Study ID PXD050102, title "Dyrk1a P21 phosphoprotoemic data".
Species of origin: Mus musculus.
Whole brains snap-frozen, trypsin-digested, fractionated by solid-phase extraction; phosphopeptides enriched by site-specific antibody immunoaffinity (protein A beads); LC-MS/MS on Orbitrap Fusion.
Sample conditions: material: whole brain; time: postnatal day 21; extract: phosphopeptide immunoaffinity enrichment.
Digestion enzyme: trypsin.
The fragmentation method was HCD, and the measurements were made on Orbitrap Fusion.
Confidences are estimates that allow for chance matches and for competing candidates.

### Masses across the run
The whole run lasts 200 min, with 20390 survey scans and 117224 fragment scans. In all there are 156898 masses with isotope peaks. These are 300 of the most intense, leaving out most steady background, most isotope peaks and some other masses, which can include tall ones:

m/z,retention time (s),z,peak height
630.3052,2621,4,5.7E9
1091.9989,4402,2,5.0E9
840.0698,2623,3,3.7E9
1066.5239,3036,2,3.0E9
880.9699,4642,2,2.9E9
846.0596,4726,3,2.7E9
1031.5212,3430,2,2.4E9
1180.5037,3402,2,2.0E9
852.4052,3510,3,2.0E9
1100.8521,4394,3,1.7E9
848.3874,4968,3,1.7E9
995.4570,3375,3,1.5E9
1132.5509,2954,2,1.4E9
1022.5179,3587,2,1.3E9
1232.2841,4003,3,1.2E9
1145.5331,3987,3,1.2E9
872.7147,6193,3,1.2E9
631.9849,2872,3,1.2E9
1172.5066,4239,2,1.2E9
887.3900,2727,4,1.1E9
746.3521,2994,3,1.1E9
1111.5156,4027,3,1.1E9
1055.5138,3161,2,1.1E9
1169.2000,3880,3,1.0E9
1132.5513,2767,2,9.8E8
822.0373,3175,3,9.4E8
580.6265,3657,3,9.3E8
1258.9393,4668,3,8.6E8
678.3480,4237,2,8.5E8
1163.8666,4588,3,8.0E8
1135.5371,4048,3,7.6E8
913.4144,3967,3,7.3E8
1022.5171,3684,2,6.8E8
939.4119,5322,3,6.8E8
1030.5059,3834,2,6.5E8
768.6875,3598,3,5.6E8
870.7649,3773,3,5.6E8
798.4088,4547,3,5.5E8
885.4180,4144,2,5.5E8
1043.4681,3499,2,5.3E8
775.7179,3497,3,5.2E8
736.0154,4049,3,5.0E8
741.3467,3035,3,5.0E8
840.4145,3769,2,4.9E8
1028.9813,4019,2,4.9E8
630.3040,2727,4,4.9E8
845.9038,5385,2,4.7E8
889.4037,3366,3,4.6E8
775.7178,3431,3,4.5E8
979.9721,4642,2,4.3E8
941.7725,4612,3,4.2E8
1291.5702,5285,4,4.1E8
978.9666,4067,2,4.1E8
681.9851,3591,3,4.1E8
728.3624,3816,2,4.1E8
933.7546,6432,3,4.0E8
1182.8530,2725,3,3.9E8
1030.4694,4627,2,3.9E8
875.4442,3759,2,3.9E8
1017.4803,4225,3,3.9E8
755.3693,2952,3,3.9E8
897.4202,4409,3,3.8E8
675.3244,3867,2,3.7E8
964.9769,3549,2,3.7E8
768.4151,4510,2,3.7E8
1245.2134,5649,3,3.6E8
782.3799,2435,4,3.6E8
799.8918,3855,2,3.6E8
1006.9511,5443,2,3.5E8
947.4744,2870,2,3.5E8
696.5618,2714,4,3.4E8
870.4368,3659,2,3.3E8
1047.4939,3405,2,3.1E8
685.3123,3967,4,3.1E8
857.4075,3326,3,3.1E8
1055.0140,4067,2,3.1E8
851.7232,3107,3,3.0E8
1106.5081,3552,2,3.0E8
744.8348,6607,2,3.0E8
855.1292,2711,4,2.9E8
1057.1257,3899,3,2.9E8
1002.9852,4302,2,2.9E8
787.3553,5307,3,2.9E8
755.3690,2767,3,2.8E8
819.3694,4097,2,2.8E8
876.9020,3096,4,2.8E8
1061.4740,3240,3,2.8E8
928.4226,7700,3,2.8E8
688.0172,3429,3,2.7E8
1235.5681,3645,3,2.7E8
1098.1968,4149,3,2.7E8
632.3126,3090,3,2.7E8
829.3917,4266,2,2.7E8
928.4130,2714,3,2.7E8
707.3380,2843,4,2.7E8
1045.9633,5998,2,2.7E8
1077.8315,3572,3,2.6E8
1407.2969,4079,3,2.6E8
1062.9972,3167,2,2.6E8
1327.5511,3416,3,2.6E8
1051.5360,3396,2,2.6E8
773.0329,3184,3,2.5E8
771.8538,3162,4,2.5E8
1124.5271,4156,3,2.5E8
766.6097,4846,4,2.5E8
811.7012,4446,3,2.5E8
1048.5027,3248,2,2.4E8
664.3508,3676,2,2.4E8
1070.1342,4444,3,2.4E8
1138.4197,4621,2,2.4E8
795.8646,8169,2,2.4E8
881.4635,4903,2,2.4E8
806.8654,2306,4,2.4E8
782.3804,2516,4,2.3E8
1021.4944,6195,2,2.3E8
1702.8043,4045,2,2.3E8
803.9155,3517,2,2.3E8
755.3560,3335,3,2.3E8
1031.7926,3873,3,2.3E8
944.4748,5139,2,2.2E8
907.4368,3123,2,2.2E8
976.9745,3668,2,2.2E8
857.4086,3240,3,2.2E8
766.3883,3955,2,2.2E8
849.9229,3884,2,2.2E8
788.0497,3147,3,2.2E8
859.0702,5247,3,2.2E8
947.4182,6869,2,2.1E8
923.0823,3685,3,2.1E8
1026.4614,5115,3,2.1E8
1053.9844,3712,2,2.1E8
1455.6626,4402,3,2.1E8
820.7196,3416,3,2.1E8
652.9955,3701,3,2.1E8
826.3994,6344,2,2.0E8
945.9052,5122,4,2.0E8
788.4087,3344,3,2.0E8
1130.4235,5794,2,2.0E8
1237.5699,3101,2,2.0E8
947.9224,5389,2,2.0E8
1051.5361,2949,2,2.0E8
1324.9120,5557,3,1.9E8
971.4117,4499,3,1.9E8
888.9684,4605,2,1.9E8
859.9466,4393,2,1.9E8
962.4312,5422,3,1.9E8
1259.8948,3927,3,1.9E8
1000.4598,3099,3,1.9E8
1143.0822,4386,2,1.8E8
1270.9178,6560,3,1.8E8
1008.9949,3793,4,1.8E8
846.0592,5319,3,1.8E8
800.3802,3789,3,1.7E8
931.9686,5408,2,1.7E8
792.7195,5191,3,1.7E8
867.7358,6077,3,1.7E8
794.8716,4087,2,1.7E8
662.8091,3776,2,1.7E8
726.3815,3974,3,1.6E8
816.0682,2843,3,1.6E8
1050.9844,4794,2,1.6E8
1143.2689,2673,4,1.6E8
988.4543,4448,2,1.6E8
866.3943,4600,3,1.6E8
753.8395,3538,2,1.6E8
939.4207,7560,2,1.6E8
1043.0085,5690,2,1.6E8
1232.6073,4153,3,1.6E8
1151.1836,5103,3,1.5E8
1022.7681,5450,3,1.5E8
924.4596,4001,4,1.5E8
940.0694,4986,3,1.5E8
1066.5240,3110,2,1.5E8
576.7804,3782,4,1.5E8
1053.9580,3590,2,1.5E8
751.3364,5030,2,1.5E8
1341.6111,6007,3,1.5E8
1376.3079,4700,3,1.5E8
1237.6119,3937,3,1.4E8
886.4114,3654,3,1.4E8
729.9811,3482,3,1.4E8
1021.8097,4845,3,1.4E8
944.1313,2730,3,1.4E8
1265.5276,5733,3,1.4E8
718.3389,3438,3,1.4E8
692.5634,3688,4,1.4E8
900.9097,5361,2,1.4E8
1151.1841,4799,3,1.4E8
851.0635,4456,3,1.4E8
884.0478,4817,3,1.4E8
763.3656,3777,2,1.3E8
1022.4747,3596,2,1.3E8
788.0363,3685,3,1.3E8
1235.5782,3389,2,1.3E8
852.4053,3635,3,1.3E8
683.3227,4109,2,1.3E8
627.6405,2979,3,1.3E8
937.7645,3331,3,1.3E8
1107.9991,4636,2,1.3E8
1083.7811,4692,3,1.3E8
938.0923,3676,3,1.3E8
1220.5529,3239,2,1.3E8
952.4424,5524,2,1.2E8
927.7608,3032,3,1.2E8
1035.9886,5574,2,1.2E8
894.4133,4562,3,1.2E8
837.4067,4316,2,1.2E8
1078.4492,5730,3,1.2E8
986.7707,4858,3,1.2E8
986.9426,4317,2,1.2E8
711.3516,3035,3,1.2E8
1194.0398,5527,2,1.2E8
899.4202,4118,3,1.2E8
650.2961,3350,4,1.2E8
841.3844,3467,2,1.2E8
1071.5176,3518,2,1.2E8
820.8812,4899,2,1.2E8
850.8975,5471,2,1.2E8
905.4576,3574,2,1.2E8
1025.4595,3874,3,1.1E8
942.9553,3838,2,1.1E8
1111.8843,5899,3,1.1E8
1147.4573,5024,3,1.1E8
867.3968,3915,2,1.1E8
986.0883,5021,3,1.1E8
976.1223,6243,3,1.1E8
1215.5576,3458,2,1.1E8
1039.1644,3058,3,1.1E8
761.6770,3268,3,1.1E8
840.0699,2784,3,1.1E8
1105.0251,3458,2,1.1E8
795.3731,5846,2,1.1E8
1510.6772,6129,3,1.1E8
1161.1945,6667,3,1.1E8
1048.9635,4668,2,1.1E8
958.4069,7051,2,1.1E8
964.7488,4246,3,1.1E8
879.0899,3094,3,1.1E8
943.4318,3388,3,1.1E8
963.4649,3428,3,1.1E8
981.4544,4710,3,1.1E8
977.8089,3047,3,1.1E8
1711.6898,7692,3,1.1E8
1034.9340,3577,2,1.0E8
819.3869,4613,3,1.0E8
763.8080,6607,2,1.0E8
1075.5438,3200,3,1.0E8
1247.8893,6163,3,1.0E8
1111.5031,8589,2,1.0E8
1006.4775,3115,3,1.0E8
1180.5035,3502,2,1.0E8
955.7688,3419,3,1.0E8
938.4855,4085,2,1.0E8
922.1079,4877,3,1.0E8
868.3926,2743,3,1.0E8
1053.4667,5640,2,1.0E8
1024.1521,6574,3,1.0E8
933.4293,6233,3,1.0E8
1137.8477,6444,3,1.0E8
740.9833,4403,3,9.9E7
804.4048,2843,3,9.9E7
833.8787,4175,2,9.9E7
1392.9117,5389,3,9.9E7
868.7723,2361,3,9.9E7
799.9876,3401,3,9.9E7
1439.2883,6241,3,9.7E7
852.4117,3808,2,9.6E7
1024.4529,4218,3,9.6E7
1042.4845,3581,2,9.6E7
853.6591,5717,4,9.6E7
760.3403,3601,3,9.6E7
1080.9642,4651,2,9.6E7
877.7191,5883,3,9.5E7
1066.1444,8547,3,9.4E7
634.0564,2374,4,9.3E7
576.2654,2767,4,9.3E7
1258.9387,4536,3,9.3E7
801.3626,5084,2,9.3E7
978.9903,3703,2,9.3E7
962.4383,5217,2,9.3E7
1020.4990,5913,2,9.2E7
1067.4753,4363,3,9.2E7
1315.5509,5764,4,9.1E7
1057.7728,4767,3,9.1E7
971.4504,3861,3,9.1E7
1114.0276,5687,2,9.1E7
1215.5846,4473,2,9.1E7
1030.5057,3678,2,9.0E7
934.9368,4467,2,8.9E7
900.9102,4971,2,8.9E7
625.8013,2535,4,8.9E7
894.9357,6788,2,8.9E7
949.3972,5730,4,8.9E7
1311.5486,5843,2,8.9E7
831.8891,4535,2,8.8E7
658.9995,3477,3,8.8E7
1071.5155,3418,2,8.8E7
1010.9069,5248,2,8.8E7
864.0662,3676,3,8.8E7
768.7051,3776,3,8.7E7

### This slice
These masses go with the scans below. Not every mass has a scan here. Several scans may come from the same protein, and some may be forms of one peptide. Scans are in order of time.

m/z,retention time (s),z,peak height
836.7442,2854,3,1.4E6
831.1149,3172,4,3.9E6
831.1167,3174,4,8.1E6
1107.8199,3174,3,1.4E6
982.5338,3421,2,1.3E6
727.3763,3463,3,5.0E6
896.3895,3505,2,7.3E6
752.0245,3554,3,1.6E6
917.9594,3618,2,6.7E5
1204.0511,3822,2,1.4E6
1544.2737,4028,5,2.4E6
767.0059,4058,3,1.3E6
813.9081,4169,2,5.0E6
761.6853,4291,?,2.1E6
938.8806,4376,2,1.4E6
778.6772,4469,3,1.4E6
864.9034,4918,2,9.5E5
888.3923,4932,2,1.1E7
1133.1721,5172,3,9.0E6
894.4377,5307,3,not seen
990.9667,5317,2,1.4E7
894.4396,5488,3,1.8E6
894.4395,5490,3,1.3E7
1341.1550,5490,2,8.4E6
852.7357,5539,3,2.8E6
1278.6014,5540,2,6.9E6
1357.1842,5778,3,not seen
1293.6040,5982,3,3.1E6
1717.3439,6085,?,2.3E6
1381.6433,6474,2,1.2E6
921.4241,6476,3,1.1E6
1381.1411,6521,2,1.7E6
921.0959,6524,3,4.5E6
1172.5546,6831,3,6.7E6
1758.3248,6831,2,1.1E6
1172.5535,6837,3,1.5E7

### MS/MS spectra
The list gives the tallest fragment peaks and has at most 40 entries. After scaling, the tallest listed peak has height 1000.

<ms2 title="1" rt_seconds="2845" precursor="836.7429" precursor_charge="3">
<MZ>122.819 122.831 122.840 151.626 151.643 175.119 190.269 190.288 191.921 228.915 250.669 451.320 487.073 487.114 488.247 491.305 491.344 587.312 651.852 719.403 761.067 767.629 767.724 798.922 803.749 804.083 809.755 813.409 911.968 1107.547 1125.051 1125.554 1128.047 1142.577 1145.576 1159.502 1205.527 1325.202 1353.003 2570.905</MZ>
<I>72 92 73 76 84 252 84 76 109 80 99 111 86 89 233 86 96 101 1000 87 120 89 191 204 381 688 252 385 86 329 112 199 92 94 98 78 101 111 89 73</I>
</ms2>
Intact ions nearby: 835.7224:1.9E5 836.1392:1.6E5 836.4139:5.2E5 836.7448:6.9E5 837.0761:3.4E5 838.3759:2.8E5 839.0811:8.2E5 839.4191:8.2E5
Interpreted peaks: 651.852 = b10++; 804.083 = precursor-H3PO4+++ M+1; 813.409 = y7+; 803.749 = precursor-H3PO4+++; 1107.547 = y10-H3PO4+; 175.119 = y1+; 488.247 = y4+; 798.922 = b13-H3PO4++; 587.312 = y5+; 1205.527 = y10+; 719.403 = b4-NH3+; 911.968 = b15-H3PO4++
Candidate: (tmtpro)-SSTRPPSVADPQS(ph)PEVPTDR isolated at M+1, 0.90

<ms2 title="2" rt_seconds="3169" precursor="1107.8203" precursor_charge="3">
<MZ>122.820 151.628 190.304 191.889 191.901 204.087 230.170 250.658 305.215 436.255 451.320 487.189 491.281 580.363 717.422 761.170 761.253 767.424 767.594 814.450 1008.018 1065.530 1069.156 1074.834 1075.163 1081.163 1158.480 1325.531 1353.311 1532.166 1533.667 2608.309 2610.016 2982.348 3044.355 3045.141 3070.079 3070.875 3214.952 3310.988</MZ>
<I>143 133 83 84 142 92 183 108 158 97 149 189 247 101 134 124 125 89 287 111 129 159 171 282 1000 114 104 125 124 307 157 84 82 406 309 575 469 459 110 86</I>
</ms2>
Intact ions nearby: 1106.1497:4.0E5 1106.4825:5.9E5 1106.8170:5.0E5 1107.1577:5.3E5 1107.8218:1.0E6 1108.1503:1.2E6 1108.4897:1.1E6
Interpreted peaks: 1075.163 = precursor-H3PO4+++; 1065.530 = y12++; 305.215 = intact tag; 451.320 = y1+; 717.422 = y3+; 1008.018 = y11++; 814.450 = y8++; 580.363 = y2+; 436.255 = b1+
Candidate: (tmtpro)-MS(ph)DDDEDDEEEYGK(tmtpro)EEHEK(tmtpro), 0.90

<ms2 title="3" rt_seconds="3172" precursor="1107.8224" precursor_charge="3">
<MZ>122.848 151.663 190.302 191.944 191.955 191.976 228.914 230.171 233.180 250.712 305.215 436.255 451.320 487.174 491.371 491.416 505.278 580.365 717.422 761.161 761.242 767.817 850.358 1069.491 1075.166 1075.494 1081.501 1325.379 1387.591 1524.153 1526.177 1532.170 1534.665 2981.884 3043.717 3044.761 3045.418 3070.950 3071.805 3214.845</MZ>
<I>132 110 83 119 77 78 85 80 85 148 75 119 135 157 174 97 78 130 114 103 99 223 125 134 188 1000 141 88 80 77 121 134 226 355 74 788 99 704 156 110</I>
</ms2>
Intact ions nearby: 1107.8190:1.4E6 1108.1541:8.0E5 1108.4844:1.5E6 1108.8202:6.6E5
Same precursor as scan 2 and at about the same time. Shared peaks include scan 2's b1+, y1+, y2+ and y3+.
Interpreted peaks: 1075.166 = precursor-H3PO4+++; 451.320 = y1+; 580.365 = y2+; 850.358 = b5-H3PO4+; 436.255 = b1+; 717.422 = y3+; 505.278 = b2-H3PO4+; 305.215 = intact tag
Candidate: (tmtpro)-MS(ph)DDDEDDEEEYGK(tmtpro)EEHEK(tmtpro), 0.90

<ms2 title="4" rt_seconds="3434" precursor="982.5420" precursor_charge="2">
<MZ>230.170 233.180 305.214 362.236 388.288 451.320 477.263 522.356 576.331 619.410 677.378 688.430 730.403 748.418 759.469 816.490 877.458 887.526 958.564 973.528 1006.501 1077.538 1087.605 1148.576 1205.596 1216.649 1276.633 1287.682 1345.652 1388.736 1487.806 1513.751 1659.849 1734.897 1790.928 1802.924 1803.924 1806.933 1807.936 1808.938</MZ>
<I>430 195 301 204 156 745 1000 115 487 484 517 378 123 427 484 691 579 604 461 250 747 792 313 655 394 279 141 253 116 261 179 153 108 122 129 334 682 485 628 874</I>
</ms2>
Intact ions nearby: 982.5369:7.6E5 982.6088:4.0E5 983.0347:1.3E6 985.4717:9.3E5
Interpreted peaks: 477.263 = b2+; 451.320 = y1+; 677.378 = b4+; 748.418 = b5+; 305.214 = intact tag; 1216.649 = y7+; 1287.682 = y8+; 973.528 = precursor-H2O++; 362.236 = b1+; 1487.806 = y10+; 1513.751 = b11+; 730.403 = b5-H2O+
Candidate: (tmtpro)-GDTVATLS(ph)ERVK(tmtpro), 0.60; or (tmtpro)-GDTVAT(ph)LSERVK(tmtpro), 0.25; or none of these, 0.15
The fragments leave the site open.

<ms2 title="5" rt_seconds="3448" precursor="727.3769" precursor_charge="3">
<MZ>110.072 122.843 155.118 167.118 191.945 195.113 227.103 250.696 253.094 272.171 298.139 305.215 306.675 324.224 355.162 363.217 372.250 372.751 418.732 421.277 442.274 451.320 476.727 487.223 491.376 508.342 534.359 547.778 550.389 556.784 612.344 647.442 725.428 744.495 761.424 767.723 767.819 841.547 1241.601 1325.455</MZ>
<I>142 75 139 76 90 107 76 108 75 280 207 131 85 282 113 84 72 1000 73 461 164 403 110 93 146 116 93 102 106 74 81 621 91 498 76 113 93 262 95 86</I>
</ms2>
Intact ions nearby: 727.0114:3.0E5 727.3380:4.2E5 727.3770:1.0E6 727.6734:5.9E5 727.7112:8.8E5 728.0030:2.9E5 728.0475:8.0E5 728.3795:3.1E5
Interpreted peaks: 372.751 = y4++; 647.442 = y3+; 744.495 = y4+; 421.277 = y5++; 451.320 = y1+; 324.224 = y3++; 841.547 = y5+; 442.274 = b1+; 110.072 = immonium H; 305.215 = intact tag; 476.727 = b5++; 195.113 = internal PP; 550.389 = y2+; 1241.601 = b8-H3PO4+; 725.428 = b4-H3PO4+; 306.675 = b3-H3PO4++; 363.217 = b4-H3PO4++; 612.344 = b3-H3PO4+; 167.118 = internal PP-CO; 227.103 = internal EP; 556.784 = b7-H3PO4++
Candidate: (tmtpro)-HTS(ph)LEEEEPPPVK(tmtpro), 0.60; or (tmtpro)-HT(ph)SLEEEEPPPVK(tmtpro), 0.35
The fragments leave the site open.

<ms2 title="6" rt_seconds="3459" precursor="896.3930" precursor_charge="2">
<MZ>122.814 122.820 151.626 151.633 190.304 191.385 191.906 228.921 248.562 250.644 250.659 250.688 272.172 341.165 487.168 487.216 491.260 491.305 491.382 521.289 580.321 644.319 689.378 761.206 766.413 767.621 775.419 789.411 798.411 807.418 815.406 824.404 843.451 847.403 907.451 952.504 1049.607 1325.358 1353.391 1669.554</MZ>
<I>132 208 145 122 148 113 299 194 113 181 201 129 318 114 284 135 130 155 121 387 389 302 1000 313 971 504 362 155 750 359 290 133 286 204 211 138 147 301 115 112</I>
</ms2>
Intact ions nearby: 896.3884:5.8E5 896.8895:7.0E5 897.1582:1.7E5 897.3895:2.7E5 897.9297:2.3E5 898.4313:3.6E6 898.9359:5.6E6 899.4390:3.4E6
Interpreted peaks: 689.378 = b4-H3PO4+; 580.321 = y5-CH4SO+; 521.289 = b2+; 272.172 = y2+; 644.319 = y5+; 907.451 = y8-H3PO4+; 847.403 = precursor-H3PO4++
Candidate: (tmtpro)-TDVS(ph)PPS(ph)PQM(ox)PR, 0.90

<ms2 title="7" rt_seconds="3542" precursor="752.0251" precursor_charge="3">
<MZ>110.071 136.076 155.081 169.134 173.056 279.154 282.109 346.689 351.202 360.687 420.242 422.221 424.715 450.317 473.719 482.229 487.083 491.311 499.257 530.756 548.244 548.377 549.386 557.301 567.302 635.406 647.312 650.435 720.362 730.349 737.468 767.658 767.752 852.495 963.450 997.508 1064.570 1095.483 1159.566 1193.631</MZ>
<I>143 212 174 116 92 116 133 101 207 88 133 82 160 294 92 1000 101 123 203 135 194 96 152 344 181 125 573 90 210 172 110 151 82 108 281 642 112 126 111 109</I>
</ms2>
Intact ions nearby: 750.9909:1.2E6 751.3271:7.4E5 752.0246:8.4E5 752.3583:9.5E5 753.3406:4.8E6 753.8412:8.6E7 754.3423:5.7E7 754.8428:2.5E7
Interpreted peaks: 482.229 = b5++; 997.508 = y10-H3PO4+; 647.312 = y6+; 557.301 = b2+; 963.450 = b5+; 136.076 = immonium Y; 720.362 = b3+; 351.202 = internal PVPG; 499.257 = y10-H3PO4++; 548.244 = y10++; 155.081 = internal PG; 730.349 = y7-H3PO4+; 424.715 = b4++; 110.071 = immonium H; 530.756 = b6++; 420.242 = b1+; 1095.483 = y10+; 279.154 = b2++; 1159.566 = b7+; 1193.631 = y12-H3PO4+; 473.719 = b5-NH3++; 360.687 = b3++; 422.221 = y8-H3PO4++
Candidate: (tmtpro)-DHYQDPVPGIT(ph)PSSSNR, 0.98

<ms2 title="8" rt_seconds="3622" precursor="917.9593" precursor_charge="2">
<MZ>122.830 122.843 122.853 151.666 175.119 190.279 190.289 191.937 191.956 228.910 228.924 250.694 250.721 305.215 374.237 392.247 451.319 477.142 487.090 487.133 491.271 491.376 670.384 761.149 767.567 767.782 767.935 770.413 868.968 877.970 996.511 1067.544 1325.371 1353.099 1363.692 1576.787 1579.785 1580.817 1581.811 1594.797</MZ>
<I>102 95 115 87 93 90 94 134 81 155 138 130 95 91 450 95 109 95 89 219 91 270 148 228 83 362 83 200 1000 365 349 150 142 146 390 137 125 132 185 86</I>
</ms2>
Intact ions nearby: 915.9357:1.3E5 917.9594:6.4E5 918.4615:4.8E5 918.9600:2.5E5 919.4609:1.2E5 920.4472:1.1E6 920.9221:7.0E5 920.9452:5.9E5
Interpreted peaks: 868.968 = precursor-H3PO4++; 1363.692 = y14+; 996.511 = y10+; 770.413 = y8+; 1067.544 = y11+; 670.384 = b4-H3PO4+; 175.119 = y1+; 305.215 = intact tag
Candidate: (tmtpro)-S(ph)PAQAPEPAAEGLGR, 0.85; or none of these, 0.15

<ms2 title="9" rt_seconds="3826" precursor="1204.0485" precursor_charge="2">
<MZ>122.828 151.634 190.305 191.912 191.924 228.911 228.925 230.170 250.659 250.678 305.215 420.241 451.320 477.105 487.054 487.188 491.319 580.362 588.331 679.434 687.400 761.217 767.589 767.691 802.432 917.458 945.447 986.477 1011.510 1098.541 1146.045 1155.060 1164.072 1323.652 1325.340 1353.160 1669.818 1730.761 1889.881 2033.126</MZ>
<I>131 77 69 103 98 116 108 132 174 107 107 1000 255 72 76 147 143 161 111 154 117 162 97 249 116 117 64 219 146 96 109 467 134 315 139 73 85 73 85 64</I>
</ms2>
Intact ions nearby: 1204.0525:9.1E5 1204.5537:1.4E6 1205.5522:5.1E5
Interpreted peaks: 420.241 = b1+; 1155.060 = precursor-H3PO4++; 1323.652 = y9+; 451.320 = y1+; 986.477 = b7-H3PO4+; 580.362 = y2+; 679.434 = y3+; 1011.510 = y6+; 687.400 = b4+; 917.458 = b6+; 802.432 = b5+; 588.331 = b3+; 305.215 = intact tag; 1098.541 = y7+; 1889.881 = y15-H3PO4+; 945.447 = y15-H3PO4++
Candidate: (tmtpro)-DPAVDDS(ph)PQSGC(cam)DVEK(tmtpro), 0.99

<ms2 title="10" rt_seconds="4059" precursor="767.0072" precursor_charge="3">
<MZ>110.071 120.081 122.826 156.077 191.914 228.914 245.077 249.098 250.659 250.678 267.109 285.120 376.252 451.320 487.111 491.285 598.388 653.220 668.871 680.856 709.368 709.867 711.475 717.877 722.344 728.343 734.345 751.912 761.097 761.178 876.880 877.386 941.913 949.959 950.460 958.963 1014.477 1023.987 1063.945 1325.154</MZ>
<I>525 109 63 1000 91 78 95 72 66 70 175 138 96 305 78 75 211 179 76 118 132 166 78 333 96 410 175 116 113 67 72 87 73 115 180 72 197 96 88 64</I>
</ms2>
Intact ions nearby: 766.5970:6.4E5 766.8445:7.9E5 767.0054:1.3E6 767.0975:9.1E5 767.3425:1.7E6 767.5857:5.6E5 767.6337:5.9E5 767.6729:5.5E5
Interpreted peaks: 156.077 = y1+; 110.071 = immonium H; 267.109 = y2-H2O+; 734.345 = precursor-H3PO4+++; 709.867 = b11++ M+1; 285.120 = y2+; 709.368 = b11++; 680.856 = b10++; 376.252 = b1+; 245.077 = internal DE; 958.963 = b16-H3PO4++
Candidate: (tmtpro)-AIGGDRDEIEGLSS(ph)DDEH, 0.60; or (tmtpro)-AIGGDRDEIEGLS(ph)SDDEH, 0.30; or none of these, 0.10
The fragments leave the site open.

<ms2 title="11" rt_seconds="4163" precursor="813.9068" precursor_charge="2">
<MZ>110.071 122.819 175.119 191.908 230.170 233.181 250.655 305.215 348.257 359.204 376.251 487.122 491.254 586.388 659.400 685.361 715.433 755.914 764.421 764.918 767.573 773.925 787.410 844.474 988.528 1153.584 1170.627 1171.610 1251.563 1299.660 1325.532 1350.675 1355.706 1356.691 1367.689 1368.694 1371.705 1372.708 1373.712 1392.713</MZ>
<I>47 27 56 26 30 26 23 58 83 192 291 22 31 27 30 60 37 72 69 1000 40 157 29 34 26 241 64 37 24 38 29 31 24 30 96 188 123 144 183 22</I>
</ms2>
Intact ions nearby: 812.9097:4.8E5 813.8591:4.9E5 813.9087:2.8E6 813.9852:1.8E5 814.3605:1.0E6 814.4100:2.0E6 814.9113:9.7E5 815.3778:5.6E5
Interpreted peaks: 764.918 = precursor-H3PO4++; 376.251 = b1+; 1153.584 = y11-H3PO4+; 359.204 = y3+; 348.257 = a1+; 1170.627 = b9-H3PO4+; 685.361 = y7-H3PO4+; 305.215 = intact tag; 175.119 = y1+; 715.433 = b4+; 844.474 = b5+; 586.388 = b3+; 988.528 = b7+; 1251.563 = y11+
Candidate: (tmtpro)-APLEEGSLS(ph)PSR, 0.98

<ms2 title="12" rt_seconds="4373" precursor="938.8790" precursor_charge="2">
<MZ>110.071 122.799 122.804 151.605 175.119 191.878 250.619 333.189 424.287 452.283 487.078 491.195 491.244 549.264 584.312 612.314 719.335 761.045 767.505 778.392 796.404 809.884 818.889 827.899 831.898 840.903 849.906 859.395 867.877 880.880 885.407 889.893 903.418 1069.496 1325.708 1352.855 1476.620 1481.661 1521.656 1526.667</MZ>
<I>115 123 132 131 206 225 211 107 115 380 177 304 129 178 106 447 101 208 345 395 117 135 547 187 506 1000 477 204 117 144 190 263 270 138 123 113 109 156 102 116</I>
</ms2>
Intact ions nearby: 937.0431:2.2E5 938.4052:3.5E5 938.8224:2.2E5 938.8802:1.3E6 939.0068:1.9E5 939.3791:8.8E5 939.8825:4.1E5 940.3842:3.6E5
Interpreted peaks: 612.314 = b2+; 778.392 = b4-H3PO4+; 452.283 = b1+; 903.418 = y9-H3PO4+; 889.893 = precursor-H3PO4++; 175.119 = y1+; 549.264 = y5+; 424.287 = a1+; 333.189 = y3+; 719.335 = y7-H3PO4+
Candidate: (tmtpro)-FC(cam)PS(ph)PSTS(ph)SEGTR, 0.70; or (tmtpro)-FC(cam)PS(ph)PST(ph)SSEGTR, 0.15; or (tmtpro)-FC(cam)PS(ph)PS(ph)TSSEGTR, 0.05; or (tmtpro)-FC(cam)PSPS(ph)TS(ph)SEGTR, 0.05
The fragments leave the site open.

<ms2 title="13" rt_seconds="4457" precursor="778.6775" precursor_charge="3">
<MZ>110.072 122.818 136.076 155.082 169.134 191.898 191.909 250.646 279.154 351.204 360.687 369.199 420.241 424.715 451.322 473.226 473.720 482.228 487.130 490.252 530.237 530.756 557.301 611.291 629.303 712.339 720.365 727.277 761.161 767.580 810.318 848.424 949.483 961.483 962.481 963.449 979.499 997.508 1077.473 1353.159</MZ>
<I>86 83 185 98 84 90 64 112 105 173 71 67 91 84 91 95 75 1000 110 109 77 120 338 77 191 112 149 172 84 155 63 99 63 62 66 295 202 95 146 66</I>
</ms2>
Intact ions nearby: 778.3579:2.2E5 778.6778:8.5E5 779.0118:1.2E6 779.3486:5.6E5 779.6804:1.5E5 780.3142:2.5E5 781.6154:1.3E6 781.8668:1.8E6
Interpreted peaks: 482.228 = b5++; 557.301 = b2+; 963.449 = b5+; 629.303 = y6-H3PO4+; 136.076 = immonium Y; 351.204 = internal PVPG; 727.277 = y6+; 720.365 = b3+; 1077.473 = y10-H3PO4+; 530.756 = b6++; 279.154 = b2++; 848.424 = b4+; 155.082 = internal PG; 473.226 = b5-H2O++; 420.241 = b1+; 110.072 = immonium H; 424.715 = b4++; 473.720 = b5-NH3++; 360.687 = b3++; 810.318 = y7-H3PO4+
Candidate: (tmtpro)-DHYQDPVPGIT(ph)PSSS(ph)NR, 0.40; or (tmtpro)-DHYQDPVPGIT(ph)PSS(ph)SNR, 0.35; or (tmtpro)-DHYQDPVPGIT(ph)PS(ph)SSNR, 0.25
The fragments leave the site open.

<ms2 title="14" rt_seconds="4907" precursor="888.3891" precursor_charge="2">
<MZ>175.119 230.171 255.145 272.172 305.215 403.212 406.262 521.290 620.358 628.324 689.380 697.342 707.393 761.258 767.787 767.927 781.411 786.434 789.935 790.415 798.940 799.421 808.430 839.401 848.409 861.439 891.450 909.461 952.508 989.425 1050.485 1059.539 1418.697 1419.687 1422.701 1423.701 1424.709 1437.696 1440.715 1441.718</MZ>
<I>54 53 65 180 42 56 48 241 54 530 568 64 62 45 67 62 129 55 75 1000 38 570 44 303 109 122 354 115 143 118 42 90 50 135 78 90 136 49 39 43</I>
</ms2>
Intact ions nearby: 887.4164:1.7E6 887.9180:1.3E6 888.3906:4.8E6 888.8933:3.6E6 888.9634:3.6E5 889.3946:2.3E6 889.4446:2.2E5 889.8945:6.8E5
Relative to scan 6, the neutral mass is about 16.01 Da lighter. The peaks in common include scan 6's b2+ and y2+. Moved by the same mass: that scan's y5+ to 628.324.
Interpreted peaks: 689.380 = b4-H3PO4+; 628.324 = y5+; 891.450 = y8-H3PO4+; 839.401 = precursor-H3PO4++; 521.290 = b2+; 272.172 = y2+; 989.425 = y8+; 255.145 = y2-NH3+; 697.342 = y6-H3PO4+; 403.212 = y3+; 786.434 = b5-H3PO4+; 620.358 = b3+; 175.119 = y1+; 406.262 = b1+; 305.215 = intact tag; 1050.485 = b7-H3PO4+
Candidate: (tmtpro)-TDVS(ph)PPS(ph)PQMPR, 0.99

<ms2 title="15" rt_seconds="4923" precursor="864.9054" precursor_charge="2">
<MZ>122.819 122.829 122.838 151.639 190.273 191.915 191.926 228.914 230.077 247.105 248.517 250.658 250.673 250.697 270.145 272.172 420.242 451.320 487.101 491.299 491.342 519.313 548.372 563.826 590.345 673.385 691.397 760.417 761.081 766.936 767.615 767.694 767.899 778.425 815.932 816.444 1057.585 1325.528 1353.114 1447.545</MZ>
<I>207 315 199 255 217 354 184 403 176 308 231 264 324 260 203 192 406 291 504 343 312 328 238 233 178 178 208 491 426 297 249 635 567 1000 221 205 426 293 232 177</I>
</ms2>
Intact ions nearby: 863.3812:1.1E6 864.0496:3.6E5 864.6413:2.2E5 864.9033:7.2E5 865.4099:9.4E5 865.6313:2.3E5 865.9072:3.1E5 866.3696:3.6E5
Interpreted peaks: 778.425 = b5+; 760.417 = b5-H2O+; 1057.585 = b8-H3PO4+; 420.242 = b1+; 519.313 = b2+; 247.105 = y2+; 691.397 = b4+; 590.345 = b3+; 673.385 = b4-H2O+; 230.077 = y2-NH3+
Candidate: (tmtpro)-DVATSPIS(ph)PTENN, 0.98

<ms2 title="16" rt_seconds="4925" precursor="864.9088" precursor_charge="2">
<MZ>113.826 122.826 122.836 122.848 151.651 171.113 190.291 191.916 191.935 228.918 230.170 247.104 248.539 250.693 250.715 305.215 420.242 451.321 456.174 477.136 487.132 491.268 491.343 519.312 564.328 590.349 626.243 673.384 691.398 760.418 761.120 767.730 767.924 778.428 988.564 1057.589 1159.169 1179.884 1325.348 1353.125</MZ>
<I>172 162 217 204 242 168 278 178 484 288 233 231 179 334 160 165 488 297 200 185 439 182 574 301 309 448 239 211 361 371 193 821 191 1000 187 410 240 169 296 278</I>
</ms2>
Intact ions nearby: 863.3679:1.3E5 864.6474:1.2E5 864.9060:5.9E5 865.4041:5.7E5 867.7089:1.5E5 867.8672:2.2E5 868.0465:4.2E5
The same precursor as scan 15 and at about the same time. Recurring here: scan 15's b1+, b2+, b3+, b4+, b5+ and y2+.
Interpreted peaks: 778.428 = b5+; 420.242 = b1+; 590.349 = b3+; 1057.589 = b8-H3PO4+; 760.418 = b5-H2O+; 691.398 = b4+; 519.312 = b2+; 247.104 = y2+; 673.384 = b4-H2O+; 988.564 = b7+; 305.215 = intact tag
Candidate: (tmtpro)-DVATSPIS(ph)PTENN, 0.95

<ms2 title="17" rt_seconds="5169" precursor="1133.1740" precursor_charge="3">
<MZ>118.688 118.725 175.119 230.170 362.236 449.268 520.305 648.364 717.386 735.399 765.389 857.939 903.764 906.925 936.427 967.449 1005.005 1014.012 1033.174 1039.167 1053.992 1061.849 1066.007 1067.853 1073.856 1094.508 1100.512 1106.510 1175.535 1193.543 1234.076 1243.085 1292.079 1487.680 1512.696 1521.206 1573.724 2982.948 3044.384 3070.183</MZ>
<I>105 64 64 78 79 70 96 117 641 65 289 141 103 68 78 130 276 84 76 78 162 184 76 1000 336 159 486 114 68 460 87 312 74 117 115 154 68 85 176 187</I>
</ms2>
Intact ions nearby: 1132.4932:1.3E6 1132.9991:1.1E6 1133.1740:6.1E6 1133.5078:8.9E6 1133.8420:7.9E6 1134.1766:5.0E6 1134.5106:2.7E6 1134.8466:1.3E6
Interpreted peaks: 717.386 = b5-H3PO4+; 1100.512 = precursor-H3PO4+++; 1193.543 = y11+; 1243.085 = y23-H3PO4++; 765.389 = y7+; 1053.992 = b17-H3PO4++; 857.939 = b14-H3PO4++; 967.449 = y9+; 1487.680 = y14-H3PO4+; 648.364 = b4+; 520.305 = b3+; 362.236 = b1+; 1066.007 = y20-H3PO4++; 1292.079 = y23++; 449.268 = b2+; 906.925 = b14++; 1175.535 = y11-H2O+
Candidate: (tmtpro)-GSAQS(ph)PQETGEISRPQS(ph)PESDRDIFGAS, 0.90

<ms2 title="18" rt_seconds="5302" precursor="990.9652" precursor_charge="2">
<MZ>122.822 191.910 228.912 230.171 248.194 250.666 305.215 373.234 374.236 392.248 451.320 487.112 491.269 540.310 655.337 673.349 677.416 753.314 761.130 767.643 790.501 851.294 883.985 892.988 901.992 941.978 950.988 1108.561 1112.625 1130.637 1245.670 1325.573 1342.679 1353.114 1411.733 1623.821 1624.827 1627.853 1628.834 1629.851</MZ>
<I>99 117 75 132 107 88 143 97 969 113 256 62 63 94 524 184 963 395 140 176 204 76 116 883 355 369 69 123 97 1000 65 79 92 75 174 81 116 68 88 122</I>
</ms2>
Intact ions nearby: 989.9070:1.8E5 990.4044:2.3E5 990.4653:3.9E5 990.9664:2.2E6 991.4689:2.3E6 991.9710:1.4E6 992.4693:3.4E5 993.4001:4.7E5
Interpreted peaks: 1130.637 = y8+; 677.416 = y3+; 753.314 = b4-H3PO4+; 941.978 = precursor-H3PO4++; 451.320 = y1+; 790.501 = y4+; 1411.733 = y11-H3PO4+; 305.215 = intact tag; 1112.625 = y8-H2O+; 851.294 = b4+; 1245.670 = y9+
Candidate: (tmtpro)-S(ph)PS(ph)DPGGELPEK(tmtpro), 0.99

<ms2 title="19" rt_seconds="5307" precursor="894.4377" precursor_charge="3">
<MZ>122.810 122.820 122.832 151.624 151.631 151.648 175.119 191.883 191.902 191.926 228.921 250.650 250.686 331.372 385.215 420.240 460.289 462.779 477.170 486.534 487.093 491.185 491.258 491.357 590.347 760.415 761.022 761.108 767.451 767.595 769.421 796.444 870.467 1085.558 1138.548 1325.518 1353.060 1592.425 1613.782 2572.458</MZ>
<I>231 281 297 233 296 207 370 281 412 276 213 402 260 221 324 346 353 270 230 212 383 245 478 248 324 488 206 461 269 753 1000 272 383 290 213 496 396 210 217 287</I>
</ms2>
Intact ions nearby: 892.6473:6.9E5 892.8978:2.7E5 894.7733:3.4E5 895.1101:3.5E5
Interpreted peaks: 769.421 = y7+; 760.415 = b5-H3PO4+; 870.467 = y8+; 175.119 = y1+; 460.289 = y4+; 420.240 = b1+; 590.347 = b3+; 385.215 = y7++; 1085.558 = y10+; 1613.782 = y15+
Candidate: (tmtpro)-DVATS(ph)PISPTENNTTPPDALTR, 0.60; or (tmtpro)-DVAT(ph)SPISPTENNTTPPDALTR, 0.25
The fragments leave the site open.

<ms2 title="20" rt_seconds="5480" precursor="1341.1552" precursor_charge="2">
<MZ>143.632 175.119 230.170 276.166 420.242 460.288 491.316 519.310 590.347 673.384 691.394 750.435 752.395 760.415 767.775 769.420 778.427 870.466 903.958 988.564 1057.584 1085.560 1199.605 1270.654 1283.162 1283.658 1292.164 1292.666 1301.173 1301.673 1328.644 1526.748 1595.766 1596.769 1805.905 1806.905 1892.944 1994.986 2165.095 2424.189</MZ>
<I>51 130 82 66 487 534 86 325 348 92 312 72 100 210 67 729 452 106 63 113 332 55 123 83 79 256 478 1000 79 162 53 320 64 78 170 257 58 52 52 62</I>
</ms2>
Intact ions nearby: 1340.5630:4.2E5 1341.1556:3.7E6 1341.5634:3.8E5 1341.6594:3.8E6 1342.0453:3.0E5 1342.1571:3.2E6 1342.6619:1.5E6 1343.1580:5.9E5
Against scan 16, this peptide measures about 952.49 Da heavier. Shared peaks include that scan's b1+, b2+, b3+, b4+, b5+ and b7+. Shifted by that mass: that scan's y2+ to 1199.605 (y11+ here).
Interpreted peaks: 1292.666 = precursor-H3PO4++ M+1; 769.420 = y7+; 460.288 = y4+; 420.242 = b1+; 1292.164 = precursor-H3PO4++; 778.427 = b5+; 590.347 = b3+; 1057.584 = b8-H3PO4+; 519.310 = b2+; 1526.748 = y14+; 691.394 = b4+; 1806.905 = y17-H3PO4+ M+1; 760.415 = b5-H2O+; 1805.905 = y17-H3PO4+; 175.119 = y1+; 1199.605 = y11+; 988.564 = b7+; 870.466 = y8+; 752.395 = y7-NH3+; 673.384 = b4-H2O+; 491.316 = a2+; 1596.769 = y15-H3PO4+ M+1; 750.435 = a5+; 276.166 = y2+; 1595.766 = y15-H3PO4+; 1892.944 = y18-H3PO4+; 1085.560 = y10+; 1328.644 = y12+
Candidate: (tmtpro)-DVATSPIS(ph)PTENNTTPPDALTR, 0.99

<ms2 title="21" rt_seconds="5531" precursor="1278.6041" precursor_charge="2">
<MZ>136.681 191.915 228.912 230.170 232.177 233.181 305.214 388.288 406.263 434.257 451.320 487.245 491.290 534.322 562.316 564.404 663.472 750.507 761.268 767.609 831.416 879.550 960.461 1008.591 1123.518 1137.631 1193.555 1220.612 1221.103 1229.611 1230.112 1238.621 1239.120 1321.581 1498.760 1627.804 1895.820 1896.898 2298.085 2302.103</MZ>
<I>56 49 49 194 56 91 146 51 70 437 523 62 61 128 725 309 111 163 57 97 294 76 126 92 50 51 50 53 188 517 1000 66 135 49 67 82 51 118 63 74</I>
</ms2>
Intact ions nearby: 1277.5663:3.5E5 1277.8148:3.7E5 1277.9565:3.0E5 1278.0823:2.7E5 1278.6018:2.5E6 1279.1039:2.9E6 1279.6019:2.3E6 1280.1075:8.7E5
Interpreted peaks: 1230.112 = precursor-H3PO4++ M+1; 562.316 = b2+; 451.320 = y1+; 1229.611 = precursor-H3PO4++; 434.257 = b1+; 564.404 = y2+; 831.416 = b5+; 750.507 = y4+; 305.214 = intact tag; 534.322 = a2+; 960.461 = b6+; 1896.898 = y14-H3PO4+; 663.472 = y3+; 1008.591 = y6+; 1627.804 = y11-H3PO4+; 879.550 = y5+; 406.263 = a1+; 1498.760 = y10-H3PO4+; 1137.631 = y7+; 1123.518 = b7+; 1321.581 = b9-H3PO4+
Candidate: (tmtpro)-EQPGDEYS(ph)EEEESVLK(tmtpro), 0.99

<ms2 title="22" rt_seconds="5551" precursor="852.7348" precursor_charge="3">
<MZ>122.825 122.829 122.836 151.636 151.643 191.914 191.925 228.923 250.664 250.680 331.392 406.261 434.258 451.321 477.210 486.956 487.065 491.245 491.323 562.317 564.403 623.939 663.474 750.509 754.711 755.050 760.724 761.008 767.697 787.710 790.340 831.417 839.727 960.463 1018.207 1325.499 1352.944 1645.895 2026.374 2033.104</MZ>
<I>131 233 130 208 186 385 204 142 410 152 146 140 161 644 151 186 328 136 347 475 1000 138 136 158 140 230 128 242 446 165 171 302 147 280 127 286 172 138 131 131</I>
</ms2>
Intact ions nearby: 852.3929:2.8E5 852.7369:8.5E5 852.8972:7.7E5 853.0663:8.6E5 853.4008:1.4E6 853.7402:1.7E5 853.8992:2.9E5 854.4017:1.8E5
Same neutral mass as scan 21, at another charge and at about the same time. The peaks in common include scan 21's b1+, b2+, b5+, b6+, y1+, y2+, y3+ and y4+.
Interpreted peaks: 564.403 = y2+; 451.321 = y1+; 562.317 = b2+; 831.417 = b5+; 960.463 = b6+; 434.258 = b1+; 750.509 = y4+; 406.261 = a1+; 663.474 = y3+
Candidate: (tmtpro)-EQPGDEYS(ph)EEEESVLK(tmtpro), 0.75; or (tmtpro)-EQPGDEY(ph)SEEEESVLK(tmtpro), 0.20
The fragments leave the site open.

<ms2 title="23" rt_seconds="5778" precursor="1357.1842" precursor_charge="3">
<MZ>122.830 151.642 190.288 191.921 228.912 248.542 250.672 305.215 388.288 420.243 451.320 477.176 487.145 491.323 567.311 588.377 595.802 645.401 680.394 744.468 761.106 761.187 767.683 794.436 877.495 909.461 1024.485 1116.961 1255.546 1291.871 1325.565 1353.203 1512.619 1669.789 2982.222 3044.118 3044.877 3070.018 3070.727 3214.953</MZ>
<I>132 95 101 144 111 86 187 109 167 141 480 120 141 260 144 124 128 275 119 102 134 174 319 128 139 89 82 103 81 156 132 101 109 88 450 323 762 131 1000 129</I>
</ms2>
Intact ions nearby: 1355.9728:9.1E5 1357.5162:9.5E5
Interpreted peaks: 451.320 = y1+; 645.401 = y3+; 567.311 = b2+; 420.243 = b1+; 595.802 = y8++; 794.436 = b4+; 588.377 = y2+; 680.394 = b3+; 305.215 = intact tag; 1512.619 = b10+; 744.468 = y4+; 909.461 = b5+; 1024.485 = b6+
Candidate: (tmtpro)-DFINDDDDEEEGEEDEGS(ph)DS(ph)GDSEDDVGHK(tmtpro) isolated at M+1, 0.65; or (tmtpro)-DFINDDDDEEEGEEDEGS(ph)DSGDS(ph)EDDVGHK(tmtpro) isolated at M+1, 0.15; or (tmtpro)-DFINDDDDEEEGEEDEGSDS(ph)GDS(ph)EDDVGHK(tmtpro) isolated at M+1, 0.10
The fragments leave the site open.

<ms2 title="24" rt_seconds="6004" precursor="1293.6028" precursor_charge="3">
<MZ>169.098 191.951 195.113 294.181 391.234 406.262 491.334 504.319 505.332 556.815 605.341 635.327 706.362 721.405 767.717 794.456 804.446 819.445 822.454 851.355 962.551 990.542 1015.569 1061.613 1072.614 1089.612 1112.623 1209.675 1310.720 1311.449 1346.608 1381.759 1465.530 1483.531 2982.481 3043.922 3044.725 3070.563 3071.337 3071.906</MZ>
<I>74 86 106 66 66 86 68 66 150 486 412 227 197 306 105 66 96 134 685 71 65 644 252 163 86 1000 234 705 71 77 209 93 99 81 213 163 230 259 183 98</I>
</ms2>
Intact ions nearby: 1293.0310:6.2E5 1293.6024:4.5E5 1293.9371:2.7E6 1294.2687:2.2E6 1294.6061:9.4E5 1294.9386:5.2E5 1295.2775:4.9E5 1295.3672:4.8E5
Interpreted peaks: 1089.612 = b8+; 1209.675 = y11+; 822.454 = b5+; 990.542 = b7+; 556.815 = y10++; 605.341 = y11++; 721.405 = b4+; 1015.569 = y9+; 1112.623 = y10+; 635.327 = y5+; 1346.608 = y25-H3PO4++; 706.362 = y6+; 1061.613 = a8+; 505.332 = b2+; 819.445 = y7+; 195.113 = internal PP; 804.446 = b5-H2O+; 1381.759 = y13+; 406.262 = b1+; 169.098 = internal PA; 1310.720 = y12+; 391.234 = internal PPPV; 504.319 = internal PPPVI; 294.181 = internal VPP; 794.456 = a5+; 962.551 = a7+
Candidate: (tmtpro)-TVSETPAVPPVS(ph)EDEDDDDDATPPPVIAPRPEH, 0.90

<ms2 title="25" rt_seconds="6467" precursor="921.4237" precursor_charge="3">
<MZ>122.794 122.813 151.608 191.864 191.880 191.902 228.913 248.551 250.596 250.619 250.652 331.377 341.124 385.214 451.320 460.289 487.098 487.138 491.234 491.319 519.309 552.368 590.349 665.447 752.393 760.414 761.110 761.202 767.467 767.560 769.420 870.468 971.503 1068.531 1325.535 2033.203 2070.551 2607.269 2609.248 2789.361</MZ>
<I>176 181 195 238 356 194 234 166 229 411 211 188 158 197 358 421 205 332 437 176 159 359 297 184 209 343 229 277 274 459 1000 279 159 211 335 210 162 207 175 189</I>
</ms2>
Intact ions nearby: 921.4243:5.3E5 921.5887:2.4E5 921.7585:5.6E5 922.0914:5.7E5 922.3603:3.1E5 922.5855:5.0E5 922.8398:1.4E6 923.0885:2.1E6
Interpreted peaks: 769.420 = y7+; 460.289 = y4+; 760.414 = b5-H3PO4+; 590.349 = b3+; 870.468 = y8+; 1068.531 = b7+; 752.393 = y7-NH3+; 385.214 = y7++; 491.319 = a2+; 519.309 = b2+
Candidate: (tmtpro)-DVATS(ph)PIS(ph)PTENNTTPPDALTR isolated at M+1, 0.45; or (tmtpro)-DVATS(ph)PISPT(ph)ENNTTPPDALTR isolated at M+1, 0.10; or (tmtpro)-DVAT(ph)SPIS(ph)PTENNTTPPDALTR isolated at M+1, 0.10; or (tmtpro)-DVAT(ph)SPIS(ph)PTENN(deam)TTPPDALTR, 0.05; or none of these, 0.30

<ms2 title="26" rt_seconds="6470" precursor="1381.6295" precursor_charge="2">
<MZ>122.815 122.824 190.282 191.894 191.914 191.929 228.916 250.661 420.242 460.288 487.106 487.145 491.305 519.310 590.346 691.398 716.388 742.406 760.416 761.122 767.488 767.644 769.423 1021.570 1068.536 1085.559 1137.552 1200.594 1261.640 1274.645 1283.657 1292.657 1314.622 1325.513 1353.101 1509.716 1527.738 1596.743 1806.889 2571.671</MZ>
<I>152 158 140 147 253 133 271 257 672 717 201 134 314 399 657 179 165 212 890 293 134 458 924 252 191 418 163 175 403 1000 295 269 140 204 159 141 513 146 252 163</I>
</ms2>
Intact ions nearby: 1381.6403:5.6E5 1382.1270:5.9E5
Against scan 20, the neutral mass is about 80.95 Da heavier. Shared peaks include that scan's b1+, b2+, b3+, b4+, y4+, y7+ and y10+.
Interpreted peaks: 769.423 = y7+; 760.416 = b5-H3PO4+; 460.288 = y4+; 420.242 = b1+; 590.346 = b3+; 1085.559 = y10+; 519.310 = b2+; 1806.889 = y17-H3PO4+; 1068.536 = b7+; 691.398 = b4+; 1200.594 = y11+; 1137.552 = b8-H2O+; 1596.743 = y15-H3PO4+; 1509.716 = y14-H3PO4+
Candidate: (tmtpro)-DVATS(ph)PISPT(ph)EN(deam)NTTPPDALTR, 0.90

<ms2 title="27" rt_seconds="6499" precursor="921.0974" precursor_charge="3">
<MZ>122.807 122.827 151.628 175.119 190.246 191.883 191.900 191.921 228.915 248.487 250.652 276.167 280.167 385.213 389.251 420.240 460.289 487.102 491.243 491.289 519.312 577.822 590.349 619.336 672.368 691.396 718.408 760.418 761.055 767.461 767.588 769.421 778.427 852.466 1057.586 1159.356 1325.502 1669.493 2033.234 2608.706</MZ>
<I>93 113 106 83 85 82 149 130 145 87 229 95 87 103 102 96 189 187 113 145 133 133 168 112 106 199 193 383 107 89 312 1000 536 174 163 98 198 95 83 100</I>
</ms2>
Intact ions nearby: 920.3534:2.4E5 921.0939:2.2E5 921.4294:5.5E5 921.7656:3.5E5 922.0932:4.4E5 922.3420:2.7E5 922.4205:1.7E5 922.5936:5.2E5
Relative to scan 20, this peptide measures about 79.97 Da heavier. Shared peaks include that scan's b2+, b3+, b4+, b5+, y1+, y2+, y4+ and y7+.
Interpreted peaks: 769.421 = y7+; 778.427 = b5+; 760.418 = b5-H2O+; 691.396 = b4+; 460.289 = y4+; 852.466 = y8-H3PO4+; 590.349 = b3+; 1057.586 = b8-H3PO4+; 519.312 = b2+; 672.368 = y6+; 385.213 = y7++; 389.251 = y3+; 420.240 = b1+; 276.167 = y2+; 175.119 = y1+
Candidate: (tmtpro)-DVATSPIS(ph)PTENNTT(ph)PPDALTR, 0.90

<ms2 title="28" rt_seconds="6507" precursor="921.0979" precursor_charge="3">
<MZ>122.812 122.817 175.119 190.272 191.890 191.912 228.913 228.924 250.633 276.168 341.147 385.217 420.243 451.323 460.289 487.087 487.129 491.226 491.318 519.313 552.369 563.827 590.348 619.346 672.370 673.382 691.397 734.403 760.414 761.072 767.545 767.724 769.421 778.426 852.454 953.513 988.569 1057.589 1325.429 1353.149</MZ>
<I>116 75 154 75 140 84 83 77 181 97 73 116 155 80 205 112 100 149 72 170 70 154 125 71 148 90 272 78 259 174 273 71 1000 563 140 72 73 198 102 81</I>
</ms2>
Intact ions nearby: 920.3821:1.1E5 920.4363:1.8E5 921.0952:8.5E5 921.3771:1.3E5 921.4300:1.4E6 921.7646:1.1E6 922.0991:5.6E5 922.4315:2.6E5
Same precursor as scan 27 and at about the same time. The peaks in common include scan 27's b4+, b5+, y1+, y2+, y4+, y6+, y7+ and y7++.
Interpreted peaks: 769.421 = y7+; 778.426 = b5+; 691.397 = b4+; 760.414 = b5-H2O+; 460.289 = y4+; 1057.589 = b8-H3PO4+; 519.313 = b2+; 420.243 = b1+; 175.119 = y1+; 672.370 = y6+; 852.454 = y8-H3PO4+; 590.348 = b3+; 385.217 = y7++; 276.168 = y2+; 673.382 = b4-H2O+; 988.569 = b7+; 953.513 = y9-H3PO4+; 491.318 = a2+
Candidate: (tmtpro)-DVATSPIS(ph)PTENNTT(ph)PPDALTR, 0.90; or (tmtpro)-DVATSPISPT(ph)ENNTT(ph)PPDALTR, 0.05
The fragments leave the site open.

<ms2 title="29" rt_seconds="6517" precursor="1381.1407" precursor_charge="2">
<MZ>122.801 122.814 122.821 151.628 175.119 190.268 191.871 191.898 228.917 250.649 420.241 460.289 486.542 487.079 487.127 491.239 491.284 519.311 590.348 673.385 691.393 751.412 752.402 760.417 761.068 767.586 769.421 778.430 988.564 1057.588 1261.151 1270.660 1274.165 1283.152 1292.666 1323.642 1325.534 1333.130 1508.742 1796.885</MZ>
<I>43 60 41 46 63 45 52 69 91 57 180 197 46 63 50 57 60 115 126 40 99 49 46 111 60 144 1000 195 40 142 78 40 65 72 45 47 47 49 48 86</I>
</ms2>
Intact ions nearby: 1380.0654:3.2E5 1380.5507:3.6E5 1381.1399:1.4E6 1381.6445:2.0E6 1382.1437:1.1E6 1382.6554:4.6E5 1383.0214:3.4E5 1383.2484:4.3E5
Same neutral mass as scan 27, at another charge and at about the same time. Recurring here: scan 27's b1+, b2+, b3+, b4+, b5+, y1+, y4+ and y7+.
Interpreted peaks: 769.421 = y7+; 460.289 = y4+; 778.430 = b5+; 420.241 = b1+; 1057.588 = b8-H3PO4+; 590.348 = b3+; 519.311 = b2+; 760.417 = b5-H2O+; 691.393 = b4+; 175.119 = y1+; 751.412 = y7-H2O+; 1508.742 = y14-H3PO4+; 752.402 = y7-NH3+; 988.564 = b7+; 673.385 = b4-H2O+
Candidate: (tmtpro)-DVATSPIS(ph)PTENNTT(ph)PPDALTR, 0.75; or (tmtpro)-DVATSPIS(ph)PT(ph)ENNTTPPDALTR, 0.10; or none of these, 0.15
The fragments leave the site open.

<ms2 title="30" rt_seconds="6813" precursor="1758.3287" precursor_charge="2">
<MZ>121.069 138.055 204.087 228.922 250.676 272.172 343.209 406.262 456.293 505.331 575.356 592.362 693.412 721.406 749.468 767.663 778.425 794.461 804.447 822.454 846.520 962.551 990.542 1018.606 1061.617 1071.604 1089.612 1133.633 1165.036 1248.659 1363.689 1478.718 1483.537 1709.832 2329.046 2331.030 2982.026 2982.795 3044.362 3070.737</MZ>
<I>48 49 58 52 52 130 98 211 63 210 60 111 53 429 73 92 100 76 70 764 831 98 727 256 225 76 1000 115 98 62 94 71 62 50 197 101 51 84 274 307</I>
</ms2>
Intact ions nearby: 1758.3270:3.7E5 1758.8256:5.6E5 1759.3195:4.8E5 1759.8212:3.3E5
Compared with scan 24, this peptide measures about 363.14 Da lighter. The peaks in common include scan 24's b1+, b2+, b4+, b5+, b7+ and b8+. Shifted by that mass: scan 24's y6+ to 343.209 (y3+ here), y7+ to 456.293 (y4+ here), y10+ to 749.468 (y7+ here), y11+ to 846.520 (y8+ here), y13+ to 1018.606 (y10+ here).
Interpreted peaks: 1089.612 = b8+; 846.520 = y8+; 822.454 = b5+; 990.542 = b7+; 721.406 = b4+; 1018.606 = y10+; 1061.617 = a8+; 406.262 = b1+; 505.331 = b2+; 2329.046 = y22-H3PO4+; 272.172 = y2+; 1133.633 = y11+; 592.362 = b3+; 962.551 = a7+; 1165.036 = y22-H3PO4++; 343.209 = y3+; 1363.689 = y13+; 794.461 = a5+; 1071.604 = b8-H2O+; 749.468 = y7+; 1478.718 = y14+; 804.447 = b5-H2O+; 456.293 = y4+; 1248.659 = y12+; 575.356 = internal PPPVIA; 693.412 = a4+
Candidate: (tmtpro)-TVSETPAVPPVS(ph)EDEDDDDDATPPPVIAPR, 0.99

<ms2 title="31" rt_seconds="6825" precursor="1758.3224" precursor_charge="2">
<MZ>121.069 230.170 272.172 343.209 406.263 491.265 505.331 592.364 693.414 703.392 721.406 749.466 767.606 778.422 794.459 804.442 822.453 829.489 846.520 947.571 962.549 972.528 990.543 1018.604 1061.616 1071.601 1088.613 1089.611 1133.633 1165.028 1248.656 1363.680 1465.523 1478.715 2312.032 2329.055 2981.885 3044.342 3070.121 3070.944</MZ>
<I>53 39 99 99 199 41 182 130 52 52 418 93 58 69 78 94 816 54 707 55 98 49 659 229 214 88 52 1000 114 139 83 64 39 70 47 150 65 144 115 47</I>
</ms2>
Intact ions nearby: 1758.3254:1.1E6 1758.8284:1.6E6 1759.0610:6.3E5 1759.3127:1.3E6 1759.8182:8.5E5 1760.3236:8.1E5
The same precursor as scan 30 and at about the same time. The peaks in common include scan 30's y3+, y7+, y8+, y10+, y11+, y12+, y13+ and y14+.
Interpreted peaks: 1089.611 = b8+; 822.453 = b5+; 846.520 = y8+; 990.543 = b7+; 721.406 = b4+; 1018.604 = y10+; 1061.616 = a8+; 406.263 = b1+; 505.331 = b2+; 2329.055 = y22-H3PO4+; 1165.028 = y22-H3PO4++; 592.364 = b3+; 1133.633 = y11+; 272.172 = y2+; 343.209 = y3+; 962.549 = a7+; 804.442 = b5-H2O+; 749.466 = y7+; 1071.601 = b8-H2O+; 1248.656 = y12+; 794.459 = a5+; 1478.715 = y14+; 1363.680 = y13+; 947.571 = y9+; 829.489 = y8-NH3+; 703.392 = b4-H2O+; 693.414 = a4+; 972.528 = b7-H2O+
Candidate: (tmtpro)-TVSETPAVPPVS(ph)EDEDDDDDATPPPVIAPR, 0.99

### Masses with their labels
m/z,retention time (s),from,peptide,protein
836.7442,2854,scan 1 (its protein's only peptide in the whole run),(tmtpro)-SSTRPPSVADPQS(ph)PEVPTDR isolated at M+1,Wbp1l (rests on one peptide)
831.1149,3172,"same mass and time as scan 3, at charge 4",(tmtpro)-MS(ph)DDDEDDEEEYGK(tmtpro)EEHEK(tmtpro),Supt6h
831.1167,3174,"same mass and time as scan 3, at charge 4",(tmtpro)-MS(ph)DDDEDDEEEYGK(tmtpro)EEHEK(tmtpro),Supt6h
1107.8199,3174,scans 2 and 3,(tmtpro)-MS(ph)DDDEDDEEEYGK(tmtpro)EEHEK(tmtpro),Supt6h
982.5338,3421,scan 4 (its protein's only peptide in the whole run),(tmtpro)-GDTVATLS(ph)ERVK(tmtpro) (site uncertain),Gart (rests on one peptide)
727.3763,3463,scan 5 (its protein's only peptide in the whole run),(tmtpro)-HTS(ph)LEEEEPPPVK(tmtpro) (site uncertain),Nsd3 (rests on one peptide)
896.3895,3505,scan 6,(tmtpro)-TDVS(ph)PPS(ph)PQM(ox)PR,Camsap1
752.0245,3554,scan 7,(tmtpro)-DHYQDPVPGIT(ph)PSSSNR,Supt6h
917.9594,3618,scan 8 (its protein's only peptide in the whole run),(tmtpro)-S(ph)PAQAPEPAAEGLGR,Ajm1 (rests on one peptide)
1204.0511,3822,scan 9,(tmtpro)-DPAVDDS(ph)PQSGC(cam)DVEK(tmtpro),Nek1
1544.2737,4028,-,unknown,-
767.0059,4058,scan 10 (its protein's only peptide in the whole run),(tmtpro)-AIGGDRDEIEGLSS(ph)DDEH (site uncertain),Aagab (rests on one peptide)
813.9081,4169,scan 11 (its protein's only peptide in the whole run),(tmtpro)-APLEEGSLS(ph)PSR,Rftn2 (rests on one peptide)
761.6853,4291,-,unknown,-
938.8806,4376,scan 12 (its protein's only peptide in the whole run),(tmtpro)-FC(cam)PS(ph)PSTS(ph)SEGTR (site uncertain),Dck (rests on one peptide)
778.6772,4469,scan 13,(tmtpro)-DHYQDPVPGIT(ph)PSSS(ph)NR (site uncertain),Supt6h
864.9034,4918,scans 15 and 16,(tmtpro)-DVATSPIS(ph)PTENN,Pak1
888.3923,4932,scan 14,(tmtpro)-TDVS(ph)PPS(ph)PQMPR,Camsap1
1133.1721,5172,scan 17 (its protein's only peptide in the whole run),(tmtpro)-GSAQS(ph)PQETGEISRPQS(ph)PESDRDIFGAS,Kcnh1 (rests on one peptide)
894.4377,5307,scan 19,(tmtpro)-DVATS(ph)PISPTENNTTPPDALTR (site uncertain),Pak1
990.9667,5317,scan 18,(tmtpro)-S(ph)PS(ph)DPGGELPEK(tmtpro),Camsap1
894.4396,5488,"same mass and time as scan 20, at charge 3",(tmtpro)-DVATSPIS(ph)PTENNTTPPDALTR,Pak1
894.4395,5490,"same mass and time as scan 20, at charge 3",(tmtpro)-DVATSPIS(ph)PTENNTTPPDALTR,Pak1
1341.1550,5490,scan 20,(tmtpro)-DVATSPIS(ph)PTENNTTPPDALTR,Pak1
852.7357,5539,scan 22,(tmtpro)-EQPGDEYS(ph)EEEESVLK(tmtpro) (site uncertain),Nek1
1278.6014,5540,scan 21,(tmtpro)-EQPGDEYS(ph)EEEESVLK(tmtpro),Nek1
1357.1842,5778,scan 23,(tmtpro)-DFINDDDDEEEGEEDEGS(ph)DS(ph)GDSEDDVGHK(tmtpro) isolated at M+1 (site uncertain),Supt6h
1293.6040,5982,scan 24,(tmtpro)-TVSETPAVPPVS(ph)EDEDDDDDATPPPVIAPRPEH,Pak1
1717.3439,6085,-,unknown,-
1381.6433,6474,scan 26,(tmtpro)-DVATS(ph)PISPT(ph)EN(deam)NTTPPDALTR,Pak1
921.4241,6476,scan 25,(tmtpro)-DVATS(ph)PIS(ph)PTENNTTPPDALTR isolated at M+1 (only a guess),"Pak1, if the peptide is right"
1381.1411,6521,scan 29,(tmtpro)-DVATSPIS(ph)PTENNTT(ph)PPDALTR (site uncertain),Pak1
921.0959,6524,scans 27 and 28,(tmtpro)-DVATSPIS(ph)PTENNTT(ph)PPDALTR,Pak1
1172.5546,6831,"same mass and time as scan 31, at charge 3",(tmtpro)-TVSETPAVPPVS(ph)EDEDDDDDATPPPVIAPR,Pak1
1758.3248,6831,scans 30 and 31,(tmtpro)-TVSETPAVPPVS(ph)EDEDDDDDATPPPVIAPR,Pak1
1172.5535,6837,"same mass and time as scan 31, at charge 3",(tmtpro)-TVSETPAVPPVS(ph)EDEDDDDDATPPPVIAPR,Pak1

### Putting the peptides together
- Scans 2, 3, 7, 13 and 23: 3 peptides of Transcription elongation factor SPT6 (Supt6h, Q62383). These scans cover residues 56-85, 124-142 and 1513-1529 of its 1726 residues.
- Scans 6, 14 and 18: 2 peptides of Calmodulin-regulated spectrin-associated protein 1 (Camsap1, A2AHC3). These scans cover residues 547-558 and 1133-1144 of its 1581 residues.
- Scans 9, 21 and 22: 2 peptides of Serine/threonine-protein kinase Nek1 (Nek1, P51954). These scans cover residues 912-927 and 1064-1079 of its 1203 residues.
- Scans 15, 16, 19, 20, 24, 26, 27, 28, 29, 30 and 31: 4 peptides of non-specific serine/threonine protein kinase (Pak1, G5E884). These scans cover residues 163-195 and 215-236 of its 544 residues. Scan 25 may belong here too.